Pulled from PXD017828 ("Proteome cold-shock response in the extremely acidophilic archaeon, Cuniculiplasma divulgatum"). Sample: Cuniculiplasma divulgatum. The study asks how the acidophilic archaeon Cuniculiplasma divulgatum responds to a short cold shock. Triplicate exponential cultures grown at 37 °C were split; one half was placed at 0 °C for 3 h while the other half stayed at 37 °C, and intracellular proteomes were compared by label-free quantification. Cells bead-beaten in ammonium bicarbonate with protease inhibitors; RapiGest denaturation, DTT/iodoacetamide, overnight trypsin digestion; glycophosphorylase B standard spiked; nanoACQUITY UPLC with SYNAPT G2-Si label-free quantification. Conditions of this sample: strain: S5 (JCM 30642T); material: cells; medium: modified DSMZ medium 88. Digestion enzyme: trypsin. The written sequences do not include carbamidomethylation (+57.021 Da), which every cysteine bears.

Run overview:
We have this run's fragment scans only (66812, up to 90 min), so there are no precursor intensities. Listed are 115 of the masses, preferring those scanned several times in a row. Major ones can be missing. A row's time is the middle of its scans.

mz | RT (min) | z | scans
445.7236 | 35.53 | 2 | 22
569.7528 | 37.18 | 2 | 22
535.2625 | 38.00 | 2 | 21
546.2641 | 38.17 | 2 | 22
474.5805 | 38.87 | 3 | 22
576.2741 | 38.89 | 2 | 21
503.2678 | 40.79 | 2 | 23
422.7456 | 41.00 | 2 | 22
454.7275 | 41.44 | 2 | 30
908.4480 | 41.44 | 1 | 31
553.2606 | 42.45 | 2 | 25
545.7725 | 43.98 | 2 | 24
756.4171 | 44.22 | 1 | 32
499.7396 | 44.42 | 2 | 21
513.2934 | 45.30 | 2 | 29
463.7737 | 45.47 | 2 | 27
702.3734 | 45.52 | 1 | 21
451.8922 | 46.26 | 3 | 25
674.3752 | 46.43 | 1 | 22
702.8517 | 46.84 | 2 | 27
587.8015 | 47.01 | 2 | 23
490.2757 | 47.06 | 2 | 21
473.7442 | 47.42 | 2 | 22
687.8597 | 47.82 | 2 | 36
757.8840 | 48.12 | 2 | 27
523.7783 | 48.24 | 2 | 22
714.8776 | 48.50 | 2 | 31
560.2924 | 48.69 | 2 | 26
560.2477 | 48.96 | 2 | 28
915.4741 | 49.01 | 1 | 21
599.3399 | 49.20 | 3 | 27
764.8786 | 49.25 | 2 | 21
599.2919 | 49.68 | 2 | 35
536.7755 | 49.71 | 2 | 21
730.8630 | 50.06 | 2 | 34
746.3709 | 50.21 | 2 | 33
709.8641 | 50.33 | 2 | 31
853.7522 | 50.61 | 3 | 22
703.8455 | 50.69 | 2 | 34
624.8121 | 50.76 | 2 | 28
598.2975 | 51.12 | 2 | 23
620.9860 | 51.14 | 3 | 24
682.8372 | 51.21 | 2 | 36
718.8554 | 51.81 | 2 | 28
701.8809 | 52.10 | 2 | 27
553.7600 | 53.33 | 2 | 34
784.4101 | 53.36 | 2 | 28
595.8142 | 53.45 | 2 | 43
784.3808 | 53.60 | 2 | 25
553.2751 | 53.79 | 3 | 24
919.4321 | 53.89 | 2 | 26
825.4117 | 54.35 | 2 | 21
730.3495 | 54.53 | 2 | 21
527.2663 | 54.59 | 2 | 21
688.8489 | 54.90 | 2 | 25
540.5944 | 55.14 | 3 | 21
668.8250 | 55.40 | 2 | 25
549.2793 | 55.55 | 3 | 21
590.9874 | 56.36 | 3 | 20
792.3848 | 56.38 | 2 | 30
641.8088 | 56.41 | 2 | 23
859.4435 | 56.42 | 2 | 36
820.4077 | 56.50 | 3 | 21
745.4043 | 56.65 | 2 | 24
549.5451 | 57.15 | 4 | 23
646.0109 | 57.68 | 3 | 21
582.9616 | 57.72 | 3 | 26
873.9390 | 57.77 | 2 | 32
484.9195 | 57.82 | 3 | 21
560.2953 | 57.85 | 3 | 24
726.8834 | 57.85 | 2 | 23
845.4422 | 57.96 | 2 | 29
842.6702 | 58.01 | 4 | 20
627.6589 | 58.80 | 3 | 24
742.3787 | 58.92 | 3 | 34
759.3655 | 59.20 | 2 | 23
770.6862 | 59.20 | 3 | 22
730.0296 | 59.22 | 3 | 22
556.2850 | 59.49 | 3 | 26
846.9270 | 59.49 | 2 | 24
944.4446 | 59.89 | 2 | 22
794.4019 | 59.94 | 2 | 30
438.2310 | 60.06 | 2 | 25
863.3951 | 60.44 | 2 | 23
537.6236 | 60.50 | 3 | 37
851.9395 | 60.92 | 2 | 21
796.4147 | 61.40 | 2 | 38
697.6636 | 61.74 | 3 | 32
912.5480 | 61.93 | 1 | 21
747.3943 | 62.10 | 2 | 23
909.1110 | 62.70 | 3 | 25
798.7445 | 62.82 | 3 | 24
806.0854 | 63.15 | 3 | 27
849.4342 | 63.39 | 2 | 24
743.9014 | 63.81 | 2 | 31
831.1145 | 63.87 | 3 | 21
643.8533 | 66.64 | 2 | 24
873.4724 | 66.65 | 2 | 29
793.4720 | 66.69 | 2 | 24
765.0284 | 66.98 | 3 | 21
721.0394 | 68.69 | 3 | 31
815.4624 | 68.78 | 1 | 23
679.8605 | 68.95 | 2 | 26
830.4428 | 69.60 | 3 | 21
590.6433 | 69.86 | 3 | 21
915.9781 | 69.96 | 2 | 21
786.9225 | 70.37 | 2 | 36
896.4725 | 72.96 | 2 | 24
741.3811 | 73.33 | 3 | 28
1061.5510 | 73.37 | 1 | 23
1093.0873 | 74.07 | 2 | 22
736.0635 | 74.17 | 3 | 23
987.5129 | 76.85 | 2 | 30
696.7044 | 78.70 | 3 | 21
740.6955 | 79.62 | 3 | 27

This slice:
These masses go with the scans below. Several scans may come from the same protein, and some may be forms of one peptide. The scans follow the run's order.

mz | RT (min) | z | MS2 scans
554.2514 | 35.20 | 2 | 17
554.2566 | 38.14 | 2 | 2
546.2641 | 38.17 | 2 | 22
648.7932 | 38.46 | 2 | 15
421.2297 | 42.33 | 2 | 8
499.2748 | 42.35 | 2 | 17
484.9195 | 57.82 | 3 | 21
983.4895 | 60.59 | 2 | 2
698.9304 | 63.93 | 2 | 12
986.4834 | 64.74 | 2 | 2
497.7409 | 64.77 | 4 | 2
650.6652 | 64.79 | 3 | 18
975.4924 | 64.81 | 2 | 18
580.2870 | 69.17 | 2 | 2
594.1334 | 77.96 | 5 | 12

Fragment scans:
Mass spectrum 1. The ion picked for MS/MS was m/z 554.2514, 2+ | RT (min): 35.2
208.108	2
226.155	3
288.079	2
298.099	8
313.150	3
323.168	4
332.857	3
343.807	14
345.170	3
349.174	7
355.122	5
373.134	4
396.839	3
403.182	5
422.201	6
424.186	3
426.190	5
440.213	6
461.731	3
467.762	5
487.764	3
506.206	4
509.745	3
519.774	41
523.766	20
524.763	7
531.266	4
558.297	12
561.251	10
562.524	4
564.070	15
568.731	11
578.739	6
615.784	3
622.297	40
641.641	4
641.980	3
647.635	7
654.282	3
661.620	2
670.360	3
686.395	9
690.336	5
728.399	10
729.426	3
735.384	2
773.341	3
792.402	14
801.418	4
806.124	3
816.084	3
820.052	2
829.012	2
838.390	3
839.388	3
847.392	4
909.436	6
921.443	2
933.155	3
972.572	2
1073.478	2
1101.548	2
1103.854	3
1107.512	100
Ranked matches:
1. EGEGIM[Oxidation]AQTR (0.90)
Annotated peaks: [(298.099, "b3-H2O"), (355.122, "b4-H2O"), (373.134, "b4"), (558.297, "y5-CH4SO"), (622.297, "y5"), (728.399, "y7-CH4SO"), (735.384, "y6"), (792.402, "y7"), (921.443, "y8"), (1107.512, "p")]

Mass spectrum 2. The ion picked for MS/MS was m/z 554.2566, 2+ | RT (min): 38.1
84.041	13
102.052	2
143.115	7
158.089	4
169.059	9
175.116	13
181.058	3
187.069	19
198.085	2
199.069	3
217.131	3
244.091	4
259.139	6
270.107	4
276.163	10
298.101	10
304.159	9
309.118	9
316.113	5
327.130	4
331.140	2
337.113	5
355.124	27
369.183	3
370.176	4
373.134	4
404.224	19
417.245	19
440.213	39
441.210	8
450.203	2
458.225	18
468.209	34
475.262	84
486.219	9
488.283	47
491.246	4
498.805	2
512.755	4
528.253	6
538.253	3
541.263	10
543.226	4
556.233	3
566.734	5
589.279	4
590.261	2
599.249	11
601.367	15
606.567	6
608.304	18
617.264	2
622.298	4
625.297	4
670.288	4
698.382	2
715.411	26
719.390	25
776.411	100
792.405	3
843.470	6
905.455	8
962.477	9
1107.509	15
The same precursor as scan 1, but 3 min later. The peaks in common include scan 1's b4, y5 and y7.
Ranked matches:
1. EGEGIM[Oxidation]AQTR (0.99)
Annotated peaks: [(169.059, "b2-H2O"), (175.116, "y1"), (187.069, "b2"), (244.091, "internal GEG"), (259.139, "y2-NH3"), (276.163, "y2"), (298.101, "b3-H2O"), (316.113, "b3"), (355.124, "b4-H2O"), (373.134, "b4"), (404.224, "y3"), (458.225, "a5"), (468.209, "b5-H2O"), (475.262, "y4"), (486.219, "b5"), (622.298, "y5"), (792.405, "y7"), (1107.509, "p")]

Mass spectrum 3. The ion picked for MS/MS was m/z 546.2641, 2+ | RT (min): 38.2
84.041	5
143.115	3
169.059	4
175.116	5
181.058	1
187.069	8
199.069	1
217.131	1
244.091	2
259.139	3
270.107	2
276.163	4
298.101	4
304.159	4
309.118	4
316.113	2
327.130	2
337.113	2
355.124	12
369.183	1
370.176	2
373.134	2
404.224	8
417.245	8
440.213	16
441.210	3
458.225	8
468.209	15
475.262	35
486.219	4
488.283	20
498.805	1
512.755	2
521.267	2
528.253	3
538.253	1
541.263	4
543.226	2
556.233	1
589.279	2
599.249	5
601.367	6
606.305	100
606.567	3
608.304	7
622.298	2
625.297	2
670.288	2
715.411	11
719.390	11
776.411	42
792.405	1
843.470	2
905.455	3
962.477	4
Relative to scan 1, this peptide measures about 15.97 Da lighter. Shared peaks include that scan's b4. Moved by the same mass: that scan's y7 to 776.411, y8 to 905.455.
Ranked matches:
1. EGEGIMAQTR (0.99)
Annotated peaks: [(169.059, "b2-H2O"), (175.116, "y1"), (187.069, "b2"), (244.091, "internal GEG"), (259.139, "y2-NH3"), (276.163, "y2"), (298.101, "b3-H2O"), (316.113, "b3"), (355.124, "b4-H2O"), (373.134, "b4"), (404.224, "y3"), (458.225, "a5"), (468.209, "b5-H2O"), (475.262, "y4"), (486.219, "b5"), (589.279, "y5-NH3"), (599.249, "b6-H2O"), (606.305, "y5"), (670.288, "b7-H2O"), (719.390, "y6"), (776.411, "y7"), (905.455, "y8"), (962.477, "y9")]

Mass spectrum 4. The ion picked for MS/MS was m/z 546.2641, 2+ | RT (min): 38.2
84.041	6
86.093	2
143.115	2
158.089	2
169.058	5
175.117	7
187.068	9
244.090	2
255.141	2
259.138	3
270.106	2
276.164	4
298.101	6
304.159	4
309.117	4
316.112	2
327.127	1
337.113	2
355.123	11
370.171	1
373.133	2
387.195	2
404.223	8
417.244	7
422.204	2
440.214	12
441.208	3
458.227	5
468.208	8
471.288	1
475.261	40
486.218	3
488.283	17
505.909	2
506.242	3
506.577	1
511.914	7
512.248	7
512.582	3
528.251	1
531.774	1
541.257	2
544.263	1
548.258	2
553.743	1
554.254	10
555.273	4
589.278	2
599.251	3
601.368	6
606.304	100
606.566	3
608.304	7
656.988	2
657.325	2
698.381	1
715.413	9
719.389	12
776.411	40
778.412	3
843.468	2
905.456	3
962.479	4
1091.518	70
Same precursor as scan 3 and at about the same time. Recurring here: that scan's y2, y3, y4, y5, y6, y7, y8 and y9.
Ranked matches:
1. EGEGIMAQTR (0.99)
Annotated peaks: [(169.058, "b2-H2O"), (175.117, "y1"), (187.068, "b2"), (244.090, "internal GEG"), (259.138, "y2-NH3"), (276.164, "y2"), (298.101, "b3-H2O"), (316.112, "b3"), (355.123, "b4-H2O"), (373.133, "b4"), (387.195, "y3-NH3"), (404.223, "y3"), (458.227, "y4-NH3"), (468.208, "b5-H2O"), (475.261, "y4"), (486.218, "b5"), (589.278, "y5-NH3"), (599.251, "b6-H2O"), (606.304, "y5"), (719.389, "y6"), (776.411, "y7"), (905.456, "y8"), (962.479, "y9"), (1091.518, "p")]

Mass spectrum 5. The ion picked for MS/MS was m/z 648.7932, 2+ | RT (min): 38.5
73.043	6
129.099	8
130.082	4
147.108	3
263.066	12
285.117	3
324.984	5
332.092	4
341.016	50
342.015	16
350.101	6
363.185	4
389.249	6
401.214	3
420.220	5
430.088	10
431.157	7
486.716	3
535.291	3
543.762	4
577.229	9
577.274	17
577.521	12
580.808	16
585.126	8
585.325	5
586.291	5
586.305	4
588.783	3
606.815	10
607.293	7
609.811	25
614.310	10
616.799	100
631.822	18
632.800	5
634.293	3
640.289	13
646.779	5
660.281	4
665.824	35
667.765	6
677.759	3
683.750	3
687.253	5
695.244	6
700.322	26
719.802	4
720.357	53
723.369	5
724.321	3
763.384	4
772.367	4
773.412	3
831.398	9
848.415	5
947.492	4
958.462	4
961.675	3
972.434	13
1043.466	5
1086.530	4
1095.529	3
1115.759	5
Ranked matches:
1. M[Oxidation]DSVQPPYSEK (0.99)
Annotated peaks: [(263.066, "b2"), (332.092, "b3-H2O"), (350.101, "b3"), (363.185, "y3"), (431.157, "b4-H2O"), (577.229, "b5"), (640.289, "p-NH3++"), (720.357, "y6"), (831.398, "y7-NH3"), (848.415, "y7"), (947.492, "y8")]

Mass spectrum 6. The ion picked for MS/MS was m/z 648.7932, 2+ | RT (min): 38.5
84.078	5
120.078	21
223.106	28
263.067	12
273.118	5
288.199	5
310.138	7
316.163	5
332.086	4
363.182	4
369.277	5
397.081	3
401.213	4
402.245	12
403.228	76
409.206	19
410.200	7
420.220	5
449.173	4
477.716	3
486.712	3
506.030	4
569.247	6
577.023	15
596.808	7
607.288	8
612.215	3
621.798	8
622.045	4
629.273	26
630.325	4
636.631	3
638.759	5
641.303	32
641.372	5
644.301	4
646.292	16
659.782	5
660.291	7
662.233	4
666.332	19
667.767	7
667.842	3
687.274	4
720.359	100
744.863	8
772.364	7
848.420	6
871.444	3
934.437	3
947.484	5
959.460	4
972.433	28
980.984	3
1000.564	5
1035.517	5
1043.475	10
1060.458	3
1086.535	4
The same precursor as scan 5 and at about the same time. The peaks in common include that scan's b2, y3, y6, y7 and y8.
Ranked matches:
1. M[Oxidation]DSVQPPYSEK (0.99)
Annotated peaks: [(263.067, "b2"), (332.086, "b3-H2O"), (363.182, "y3"), (449.173, "b4"), (720.359, "y6"), (848.420, "y7"), (947.484, "y8")]

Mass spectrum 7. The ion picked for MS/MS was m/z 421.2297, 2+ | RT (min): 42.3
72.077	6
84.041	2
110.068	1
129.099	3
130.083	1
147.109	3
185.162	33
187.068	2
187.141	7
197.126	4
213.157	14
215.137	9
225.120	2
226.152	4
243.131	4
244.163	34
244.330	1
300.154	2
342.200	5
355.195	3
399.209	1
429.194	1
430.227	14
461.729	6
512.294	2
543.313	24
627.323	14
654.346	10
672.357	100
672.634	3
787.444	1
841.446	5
Ranked matches:
1. TIDLSHR (0.50)
Annotated peaks: [(187.141, "a2"), (197.126, "b2-H2O"), (215.137, "b2"), (399.209, "y3"), (512.294, "y4"), (627.323, "y5")]

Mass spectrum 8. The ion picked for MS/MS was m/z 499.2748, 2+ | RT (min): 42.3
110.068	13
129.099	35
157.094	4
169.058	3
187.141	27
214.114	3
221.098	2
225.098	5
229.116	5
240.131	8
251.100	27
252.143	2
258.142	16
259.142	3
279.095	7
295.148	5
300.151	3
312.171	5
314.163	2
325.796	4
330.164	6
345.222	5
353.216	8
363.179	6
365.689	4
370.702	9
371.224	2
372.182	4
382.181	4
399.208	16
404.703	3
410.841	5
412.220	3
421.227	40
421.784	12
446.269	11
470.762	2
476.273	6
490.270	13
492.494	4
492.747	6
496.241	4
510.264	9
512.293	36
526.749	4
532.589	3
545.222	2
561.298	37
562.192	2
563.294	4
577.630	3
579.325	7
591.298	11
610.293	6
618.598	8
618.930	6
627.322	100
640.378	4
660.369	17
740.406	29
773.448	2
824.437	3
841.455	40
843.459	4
Ranked matches:
1. GVTIDLSHR (0.99)
Annotated peaks: [(157.094, "b2"), (225.098, "internal SH"), (229.116, "internal ID"), (240.131, "b3-H2O"), (258.142, "b3"), (295.148, "y2-NH3"), (314.163, "y5++"), (330.164, "internal TID"), (353.216, "b4-H2O"), (370.702, "y6++"), (371.224, "b4"), (382.181, "y3-NH3"), (399.208, "y3"), (412.220, "b8++"), (421.227, "y7++"), (470.762, "y8++"), (490.270, "p-H2O++"), (512.293, "y4"), (610.293, "y5-NH3"), (627.322, "y5"), (740.406, "y6"), (824.437, "y7-NH3"), (841.455, "y7")]

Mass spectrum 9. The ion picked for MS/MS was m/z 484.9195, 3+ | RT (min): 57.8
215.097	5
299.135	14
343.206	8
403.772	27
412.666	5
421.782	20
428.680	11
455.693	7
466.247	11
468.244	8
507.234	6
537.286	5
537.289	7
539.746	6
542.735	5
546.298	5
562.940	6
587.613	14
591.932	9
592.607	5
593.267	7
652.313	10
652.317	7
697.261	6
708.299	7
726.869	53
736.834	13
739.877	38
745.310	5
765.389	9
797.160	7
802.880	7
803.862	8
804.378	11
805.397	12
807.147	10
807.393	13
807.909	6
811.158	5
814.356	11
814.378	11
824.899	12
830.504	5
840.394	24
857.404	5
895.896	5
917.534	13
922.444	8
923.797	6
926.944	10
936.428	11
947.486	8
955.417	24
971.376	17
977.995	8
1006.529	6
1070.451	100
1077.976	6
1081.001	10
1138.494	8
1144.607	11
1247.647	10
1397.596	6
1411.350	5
Ranked matches:
1. YYFTIIDAPGHR (0.90)
Annotated peaks: [(299.135, "a2"), (466.247, "y4"), (537.289, "y5"), (652.317, "y6"), (726.869, "p++"), (765.389, "y7")]

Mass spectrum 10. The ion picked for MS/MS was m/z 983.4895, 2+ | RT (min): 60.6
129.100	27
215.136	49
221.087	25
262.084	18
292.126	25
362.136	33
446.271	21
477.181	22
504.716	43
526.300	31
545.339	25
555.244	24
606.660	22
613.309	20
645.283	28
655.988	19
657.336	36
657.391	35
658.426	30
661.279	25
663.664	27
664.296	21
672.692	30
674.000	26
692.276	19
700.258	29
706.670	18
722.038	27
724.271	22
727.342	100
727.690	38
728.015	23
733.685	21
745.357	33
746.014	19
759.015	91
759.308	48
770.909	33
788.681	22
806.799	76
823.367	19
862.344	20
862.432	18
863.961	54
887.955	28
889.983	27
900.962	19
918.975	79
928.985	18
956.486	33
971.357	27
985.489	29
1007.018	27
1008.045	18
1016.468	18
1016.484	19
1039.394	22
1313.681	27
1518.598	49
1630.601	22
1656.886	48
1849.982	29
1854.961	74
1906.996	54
Ranked matches:
1. NM[Oxidation]ITGTSQADAAMLVISAR (0.45)
2. NMITGTSQADAAM[Oxidation]LVISAR (0.15)
Too few site-determining ions to place the modification firmly.
Annotated peaks, taking the likeliest candidate: [(262.084, "b2"), (446.271, "y4"), (545.339, "y5"), (658.426, "y6")]

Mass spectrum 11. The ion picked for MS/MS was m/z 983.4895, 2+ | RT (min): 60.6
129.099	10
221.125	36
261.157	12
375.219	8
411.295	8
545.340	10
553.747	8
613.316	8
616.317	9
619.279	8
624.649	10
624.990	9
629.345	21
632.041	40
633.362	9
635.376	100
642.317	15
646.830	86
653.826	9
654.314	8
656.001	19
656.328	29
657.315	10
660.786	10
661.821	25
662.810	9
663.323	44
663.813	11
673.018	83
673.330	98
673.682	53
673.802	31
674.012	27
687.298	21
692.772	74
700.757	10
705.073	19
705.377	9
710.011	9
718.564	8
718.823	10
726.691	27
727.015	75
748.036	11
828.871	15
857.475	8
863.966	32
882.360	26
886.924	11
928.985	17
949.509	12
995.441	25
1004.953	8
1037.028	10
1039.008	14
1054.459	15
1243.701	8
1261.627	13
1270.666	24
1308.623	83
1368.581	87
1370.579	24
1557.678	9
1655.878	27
Ranked matches:
1. NMITGTSQADAAM[Oxidation]LVISAR (0.55)
2. NM[Oxidation]ITGTSQADAAMLVISAR (0.05)
Too few site-determining ions to place the modification firmly.
Annotated peaks, taking the likeliest candidate: [(545.340, "y5")]

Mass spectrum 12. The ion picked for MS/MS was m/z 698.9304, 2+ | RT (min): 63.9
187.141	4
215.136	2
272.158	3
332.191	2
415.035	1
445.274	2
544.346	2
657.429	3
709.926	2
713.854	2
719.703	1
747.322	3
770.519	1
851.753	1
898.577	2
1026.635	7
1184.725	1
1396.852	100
Ranked matches:
1. TLGVQQIIVLANK (0.99)
Annotated peaks: [(187.141, "a2"), (215.136, "b2"), (272.158, "b3"), (332.191, "y3"), (445.274, "y4"), (544.346, "y5"), (657.429, "y6"), (770.519, "y7"), (898.577, "y8"), (1026.635, "y9"), (1396.852, "p")]

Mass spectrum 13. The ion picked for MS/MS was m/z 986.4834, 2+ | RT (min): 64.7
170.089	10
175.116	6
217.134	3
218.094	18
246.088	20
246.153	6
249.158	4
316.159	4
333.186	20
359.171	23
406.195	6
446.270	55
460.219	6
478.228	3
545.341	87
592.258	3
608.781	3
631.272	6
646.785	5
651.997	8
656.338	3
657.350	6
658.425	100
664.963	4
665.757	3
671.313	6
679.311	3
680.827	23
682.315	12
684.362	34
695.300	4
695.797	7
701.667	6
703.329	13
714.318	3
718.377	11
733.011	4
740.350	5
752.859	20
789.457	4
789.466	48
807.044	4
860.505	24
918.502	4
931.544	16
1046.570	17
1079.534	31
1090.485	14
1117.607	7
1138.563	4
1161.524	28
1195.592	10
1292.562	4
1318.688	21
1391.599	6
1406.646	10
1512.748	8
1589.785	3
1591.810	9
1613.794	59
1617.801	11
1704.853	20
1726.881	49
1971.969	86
Ranked matches: not identified

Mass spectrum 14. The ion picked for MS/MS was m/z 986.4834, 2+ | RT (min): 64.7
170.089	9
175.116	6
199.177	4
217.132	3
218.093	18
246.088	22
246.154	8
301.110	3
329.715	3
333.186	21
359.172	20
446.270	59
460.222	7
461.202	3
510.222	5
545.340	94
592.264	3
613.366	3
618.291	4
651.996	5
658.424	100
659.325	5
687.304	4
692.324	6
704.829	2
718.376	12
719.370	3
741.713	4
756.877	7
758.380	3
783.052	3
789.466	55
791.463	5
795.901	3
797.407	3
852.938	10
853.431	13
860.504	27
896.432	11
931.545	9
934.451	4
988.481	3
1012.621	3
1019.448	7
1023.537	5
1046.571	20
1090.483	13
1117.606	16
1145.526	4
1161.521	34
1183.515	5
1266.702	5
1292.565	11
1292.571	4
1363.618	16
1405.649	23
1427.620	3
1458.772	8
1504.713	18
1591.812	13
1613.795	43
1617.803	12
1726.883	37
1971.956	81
Ranked matches: no confident match

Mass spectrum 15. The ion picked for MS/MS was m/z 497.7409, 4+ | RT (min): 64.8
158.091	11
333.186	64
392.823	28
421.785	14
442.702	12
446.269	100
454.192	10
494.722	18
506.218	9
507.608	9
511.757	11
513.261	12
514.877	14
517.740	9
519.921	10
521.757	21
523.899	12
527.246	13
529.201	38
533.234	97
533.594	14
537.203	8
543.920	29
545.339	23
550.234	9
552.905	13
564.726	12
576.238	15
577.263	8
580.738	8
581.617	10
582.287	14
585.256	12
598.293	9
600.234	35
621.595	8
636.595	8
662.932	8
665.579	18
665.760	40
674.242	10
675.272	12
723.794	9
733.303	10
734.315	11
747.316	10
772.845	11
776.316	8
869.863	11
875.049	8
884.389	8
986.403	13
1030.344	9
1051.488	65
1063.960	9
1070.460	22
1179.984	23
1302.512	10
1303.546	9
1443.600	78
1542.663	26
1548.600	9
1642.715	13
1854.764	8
Ranked matches:
1. NMITGTSQADAAMLVISAR with a calcium ion in place of two protons (+37.947 Da); the site is not settled (0.40)
Annotated peaks: [(158.091, "y1-NH3"), (333.186, "y3"), (446.269, "y4"), (545.339, "y5"), (1443.600, "b14"), (1542.663, "b15")]

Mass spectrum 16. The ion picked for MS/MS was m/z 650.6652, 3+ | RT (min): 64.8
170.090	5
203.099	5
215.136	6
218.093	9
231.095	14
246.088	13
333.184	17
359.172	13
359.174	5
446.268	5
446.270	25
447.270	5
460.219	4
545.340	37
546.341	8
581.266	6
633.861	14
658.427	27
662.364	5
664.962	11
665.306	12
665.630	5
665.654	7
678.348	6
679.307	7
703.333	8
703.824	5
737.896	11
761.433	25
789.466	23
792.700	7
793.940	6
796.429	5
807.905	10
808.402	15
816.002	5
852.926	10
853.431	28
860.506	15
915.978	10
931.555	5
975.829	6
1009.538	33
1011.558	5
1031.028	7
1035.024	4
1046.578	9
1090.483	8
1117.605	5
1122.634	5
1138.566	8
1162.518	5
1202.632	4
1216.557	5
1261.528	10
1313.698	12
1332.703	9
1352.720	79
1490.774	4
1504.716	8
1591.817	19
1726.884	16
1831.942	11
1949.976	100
Ranked matches:
1. NMITGTSQADAAMLVISAR (0.99)
Annotated peaks: [(218.093, "a2"), (246.088, "b2"), (333.184, "y3"), (359.174, "b3"), (446.270, "y4"), (447.270, "y4 isotope"), (460.219, "b4"), (545.340, "y5"), (546.341, "y5 isotope"), (658.427, "y6"), (789.466, "y7"), (860.506, "y8"), (931.555, "y9"), (1046.578, "y10"), (1090.483, "b11"), (1117.605, "y11"), (1332.703, "y13"), (1490.774, "y15"), (1504.716, "b15"), (1591.817, "y16"), (1949.976, "p")]

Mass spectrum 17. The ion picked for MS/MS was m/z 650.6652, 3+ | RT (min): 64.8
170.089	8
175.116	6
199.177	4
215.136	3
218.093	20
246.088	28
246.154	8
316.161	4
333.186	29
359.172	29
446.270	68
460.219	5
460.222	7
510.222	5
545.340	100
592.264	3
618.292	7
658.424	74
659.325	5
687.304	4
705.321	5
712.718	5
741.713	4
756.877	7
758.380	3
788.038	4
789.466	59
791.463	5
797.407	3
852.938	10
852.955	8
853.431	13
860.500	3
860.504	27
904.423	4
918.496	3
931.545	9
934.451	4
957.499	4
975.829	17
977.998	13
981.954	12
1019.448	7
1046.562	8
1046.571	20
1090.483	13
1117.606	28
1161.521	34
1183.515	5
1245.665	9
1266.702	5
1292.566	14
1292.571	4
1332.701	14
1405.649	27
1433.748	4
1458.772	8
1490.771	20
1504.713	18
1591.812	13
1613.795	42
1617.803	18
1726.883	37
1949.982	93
Same precursor as scan 16 and at about the same time. The peaks in common include scan 16's y7, y8, y9, y10, y11, y13, y15 and y16.
Ranked matches:
1. NMITGTSQADAAMLVISAR (0.99)
Annotated peaks: [(175.116, "y1"), (218.093, "a2"), (246.088, "b2"), (246.154, "y2"), (316.161, "y3-NH3"), (333.186, "y3"), (359.172, "b3"), (446.270, "y4"), (460.222, "b4"), (545.340, "y5"), (618.292, "b6"), (658.424, "y6"), (687.304, "b7-H2O"), (705.321, "b7"), (789.466, "y7"), (852.955, "y17++"), (860.504, "y8"), (904.423, "b9"), (931.545, "y9"), (1019.448, "b10"), (1046.562, "y10"), (1090.483, "b11"), (1117.606, "y11"), (1161.521, "b12"), (1245.665, "y12"), (1292.566, "b13"), (1332.701, "y13"), (1405.649, "b14"), (1433.748, "y14"), (1490.771, "y15"), (1504.713, "b15"), (1591.812, "y16"), (1617.803, "b16"), (1949.982, "p")]

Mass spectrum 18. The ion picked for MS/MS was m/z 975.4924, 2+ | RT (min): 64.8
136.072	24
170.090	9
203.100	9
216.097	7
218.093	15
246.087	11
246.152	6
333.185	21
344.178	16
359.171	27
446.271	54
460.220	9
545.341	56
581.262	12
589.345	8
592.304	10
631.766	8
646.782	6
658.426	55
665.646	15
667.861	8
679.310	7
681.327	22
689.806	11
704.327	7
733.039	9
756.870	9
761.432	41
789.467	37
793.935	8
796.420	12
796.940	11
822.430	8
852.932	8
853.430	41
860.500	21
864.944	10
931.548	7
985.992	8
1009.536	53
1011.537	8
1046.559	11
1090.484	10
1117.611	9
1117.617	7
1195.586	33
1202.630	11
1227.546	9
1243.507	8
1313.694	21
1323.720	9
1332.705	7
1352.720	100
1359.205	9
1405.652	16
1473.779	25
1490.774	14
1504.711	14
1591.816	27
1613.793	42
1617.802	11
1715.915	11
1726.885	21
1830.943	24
The same neutral mass as scan 16, in a different charge state and at about the same time. The peaks in common include that scan's y7, y8, y9, y10, y11, y13, y15 and y16.
Ranked matches:
1. NMITGTSQADAAMLVISAR (0.99)
Annotated peaks: [(218.093, "a2"), (246.087, "b2"), (246.152, "y2"), (333.185, "y3"), (359.171, "b3"), (446.271, "y4"), (460.220, "b4"), (545.341, "y5"), (658.426, "y6"), (789.467, "y7"), (796.420, "y16++"), (860.500, "y8"), (931.548, "y9"), (1046.559, "y10"), (1090.484, "b11"), (1117.611, "y11"), (1332.705, "y13"), (1405.652, "b14"), (1490.774, "y15"), (1504.711, "b15"), (1591.816, "y16"), (1617.802, "b16")]

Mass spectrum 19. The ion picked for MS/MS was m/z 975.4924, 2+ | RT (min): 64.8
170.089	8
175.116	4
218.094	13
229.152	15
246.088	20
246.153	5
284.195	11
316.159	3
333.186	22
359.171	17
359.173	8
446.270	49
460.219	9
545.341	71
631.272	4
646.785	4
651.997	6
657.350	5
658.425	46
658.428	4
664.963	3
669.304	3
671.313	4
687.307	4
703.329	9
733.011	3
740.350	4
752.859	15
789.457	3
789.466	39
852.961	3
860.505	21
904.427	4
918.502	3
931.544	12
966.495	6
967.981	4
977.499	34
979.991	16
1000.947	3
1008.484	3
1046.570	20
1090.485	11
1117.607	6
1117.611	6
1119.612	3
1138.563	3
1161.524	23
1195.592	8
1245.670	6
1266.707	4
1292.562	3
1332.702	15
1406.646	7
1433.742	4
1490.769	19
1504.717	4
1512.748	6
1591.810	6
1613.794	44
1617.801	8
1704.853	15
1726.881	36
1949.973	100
Same precursor as scan 18 and at about the same time. The peaks in common include scan 18's y7, y8, y9, y10, y11, y13, y15 and y16.
Ranked matches:
1. NMITGTSQADAAMLVISAR (0.99)
Annotated peaks: [(175.116, "y1"), (218.094, "a2"), (246.088, "b2"), (246.153, "y2"), (316.159, "y3-NH3"), (333.186, "y3"), (359.173, "b3"), (446.270, "y4"), (460.219, "b4"), (545.341, "y5"), (658.425, "y6"), (687.307, "b7-H2O"), (789.466, "y7"), (852.961, "y17++"), (860.505, "y8"), (904.427, "b9"), (931.544, "y9"), (966.495, "p-H2O++"), (1046.570, "y10"), (1090.485, "b11"), (1117.607, "y11"), (1161.524, "b12"), (1245.670, "y12"), (1292.562, "b13"), (1332.702, "y13"), (1433.742, "y14"), (1490.769, "y15"), (1504.717, "b15"), (1591.810, "y16"), (1617.801, "b16"), (1704.853, "b17"), (1949.973, "p")]

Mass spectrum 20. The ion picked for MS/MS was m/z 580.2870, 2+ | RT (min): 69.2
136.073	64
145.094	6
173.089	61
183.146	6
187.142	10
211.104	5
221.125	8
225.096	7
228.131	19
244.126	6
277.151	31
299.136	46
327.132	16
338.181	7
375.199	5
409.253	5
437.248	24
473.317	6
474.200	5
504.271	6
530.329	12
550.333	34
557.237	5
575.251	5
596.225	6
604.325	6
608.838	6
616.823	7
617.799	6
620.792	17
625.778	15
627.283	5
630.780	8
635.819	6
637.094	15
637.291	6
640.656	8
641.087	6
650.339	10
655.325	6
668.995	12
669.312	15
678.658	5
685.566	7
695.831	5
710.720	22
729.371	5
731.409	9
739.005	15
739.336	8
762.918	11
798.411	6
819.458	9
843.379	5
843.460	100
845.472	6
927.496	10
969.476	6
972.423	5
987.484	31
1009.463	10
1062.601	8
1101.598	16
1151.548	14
Ranked matches:
1. YYFTIIDAPG (0.99)
Annotated peaks: [(136.073, "imm Y"), (173.089, "y2"), (244.126, "y3"), (299.136, "a2"), (327.132, "b2"), (474.200, "b3"), (557.237, "b4-H2O"), (575.251, "b4"), (969.476, "b8-H2O"), (987.484, "b8")]

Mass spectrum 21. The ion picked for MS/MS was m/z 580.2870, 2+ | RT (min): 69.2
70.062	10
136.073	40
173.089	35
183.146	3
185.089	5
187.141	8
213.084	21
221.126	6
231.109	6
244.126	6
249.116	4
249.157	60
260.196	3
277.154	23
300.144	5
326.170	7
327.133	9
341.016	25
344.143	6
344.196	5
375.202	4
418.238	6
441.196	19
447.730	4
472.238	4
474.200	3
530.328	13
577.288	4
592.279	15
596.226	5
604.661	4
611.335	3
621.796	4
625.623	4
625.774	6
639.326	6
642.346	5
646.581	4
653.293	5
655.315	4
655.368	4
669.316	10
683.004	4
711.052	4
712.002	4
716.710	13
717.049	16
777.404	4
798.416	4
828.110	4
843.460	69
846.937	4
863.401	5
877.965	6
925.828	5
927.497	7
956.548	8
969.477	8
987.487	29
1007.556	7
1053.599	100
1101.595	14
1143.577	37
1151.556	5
The same precursor as scan 20 and at about the same time. Recurring here: scan 20's b2, b3, b8, y2 and y3.
Ranked matches:
1. YYFTIIDAPG (0.98)
Annotated peaks: [(136.073, "imm Y"), (173.089, "y2"), (244.126, "y3"), (327.133, "b2"), (472.238, "y5"), (474.200, "b3"), (969.477, "b8-H2O"), (987.487, "b8")]

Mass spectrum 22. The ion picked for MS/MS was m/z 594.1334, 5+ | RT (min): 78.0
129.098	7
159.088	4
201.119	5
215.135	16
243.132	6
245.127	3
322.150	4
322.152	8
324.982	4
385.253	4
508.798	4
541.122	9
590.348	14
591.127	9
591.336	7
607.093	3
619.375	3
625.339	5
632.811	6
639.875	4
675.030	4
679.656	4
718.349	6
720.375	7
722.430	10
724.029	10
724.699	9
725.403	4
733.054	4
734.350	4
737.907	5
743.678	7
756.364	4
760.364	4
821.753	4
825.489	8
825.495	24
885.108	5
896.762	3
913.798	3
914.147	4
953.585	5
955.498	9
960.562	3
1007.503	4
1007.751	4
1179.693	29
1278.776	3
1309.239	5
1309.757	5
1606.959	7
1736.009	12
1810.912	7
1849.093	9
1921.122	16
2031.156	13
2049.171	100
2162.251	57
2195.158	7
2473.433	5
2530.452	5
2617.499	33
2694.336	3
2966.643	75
Ranked matches:
1. WYSGPTLLEALESLKVPEKPTNKPLR (0.99)
Annotated peaks: [(243.132, "internal LE"), (322.152, "a2"), (385.253, "y3"), (590.348, "y10++"), (639.875, "y11++"), (825.495, "y7"), (953.585, "y8"), (960.562, "y17++"), (1179.693, "y10"), (1278.776, "y11"), (1309.239, "y24++"), (1606.959, "y14"), (1736.009, "y15"), (1849.093, "y16"), (2031.156, "y18-H2O"), (2049.171, "y18"), (2162.251, "y19"), (2473.433, "y22"), (2530.452, "y23"), (2617.499, "y24"), (2966.643, "p")]

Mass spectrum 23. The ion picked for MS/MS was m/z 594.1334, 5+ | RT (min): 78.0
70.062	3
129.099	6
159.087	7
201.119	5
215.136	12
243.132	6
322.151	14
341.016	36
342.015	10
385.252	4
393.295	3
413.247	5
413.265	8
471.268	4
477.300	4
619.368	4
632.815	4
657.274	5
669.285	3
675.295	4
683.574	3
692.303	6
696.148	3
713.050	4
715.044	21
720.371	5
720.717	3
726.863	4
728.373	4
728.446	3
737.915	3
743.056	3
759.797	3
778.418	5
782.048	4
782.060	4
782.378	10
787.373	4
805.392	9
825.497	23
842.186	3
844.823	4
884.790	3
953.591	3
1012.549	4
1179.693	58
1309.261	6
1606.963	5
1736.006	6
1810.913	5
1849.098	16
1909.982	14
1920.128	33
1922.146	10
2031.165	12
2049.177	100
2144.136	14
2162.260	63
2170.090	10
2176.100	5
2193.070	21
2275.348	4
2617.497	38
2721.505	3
Same precursor as scan 22 and at about the same time. The peaks in common include that scan's y10, y14, y15, y16, y18, y19, y24 and y24++.
Ranked matches:
1. WYSGPTLLEALESLKVPEKPTNKPLR (0.99)
Annotated peaks: [(243.132, "internal LE"), (322.151, "a2"), (385.252, "y3"), (413.247, "y7++"), (477.300, "y8++"), (692.303, "b6"), (728.446, "y6"), (787.373, "b7-H2O"), (805.392, "b7"), (825.497, "y7"), (953.591, "y8"), (1179.693, "y10"), (1309.261, "y24++"), (1606.963, "y14"), (1736.006, "y15"), (1849.098, "y16"), (1920.128, "y17"), (2031.165, "y18-H2O"), (2049.177, "y18"), (2162.260, "y19"), (2275.348, "y20"), (2617.497, "y24")]

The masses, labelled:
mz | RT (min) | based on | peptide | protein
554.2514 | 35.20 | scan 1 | EGEGIM[Oxidation]AQTR | tuf
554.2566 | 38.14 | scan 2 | EGEGIM[Oxidation]AQTR | tuf
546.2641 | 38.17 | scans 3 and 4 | EGEGIMAQTR | tuf
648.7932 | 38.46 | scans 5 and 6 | M[Oxidation]DSVQPPYSEK | tuf
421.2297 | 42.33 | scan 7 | TIDLSHR (only a guess) | tuf, if the peptide is right
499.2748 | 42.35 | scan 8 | GVTIDLSHR | tuf
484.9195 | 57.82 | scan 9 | YYFTIIDAPGHR | tuf
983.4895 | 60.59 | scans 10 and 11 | NMITGTSQADAAM[Oxidation]LVISAR (uncertain) | tuf, if the peptide is right
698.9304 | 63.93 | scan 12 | TLGVQQIIVLANK | tuf
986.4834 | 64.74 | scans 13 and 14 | not assigned | -
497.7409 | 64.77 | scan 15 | NMITGTSQADAAMLVISAR with a calcium ion in place of two protons (+37.947 Da) (unlocalised) (only a guess) | tuf, if the peptide is right
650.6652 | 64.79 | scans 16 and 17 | NMITGTSQADAAMLVISAR | tuf
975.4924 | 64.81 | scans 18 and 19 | NMITGTSQADAAMLVISAR | tuf
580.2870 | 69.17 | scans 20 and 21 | YYFTIIDAPG | tuf
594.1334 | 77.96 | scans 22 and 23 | WYSGPTLLEALESLKVPEKPTNKPLR | tuf

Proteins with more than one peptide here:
- Scans 1, 2, 3, 4, 5, 6, 8, 9, 12, 16, 17, 18, 19, 20, 21, 22 and 23: 8 peptides of Elongation factor 1-alpha (tuf, A0A1N5VKZ6). These scans cover residues 70-78, 85-96, 101-129, 137-160 and 203-228 of its 424 residues. Scans 7, 10, 11 and 15 may belong here too.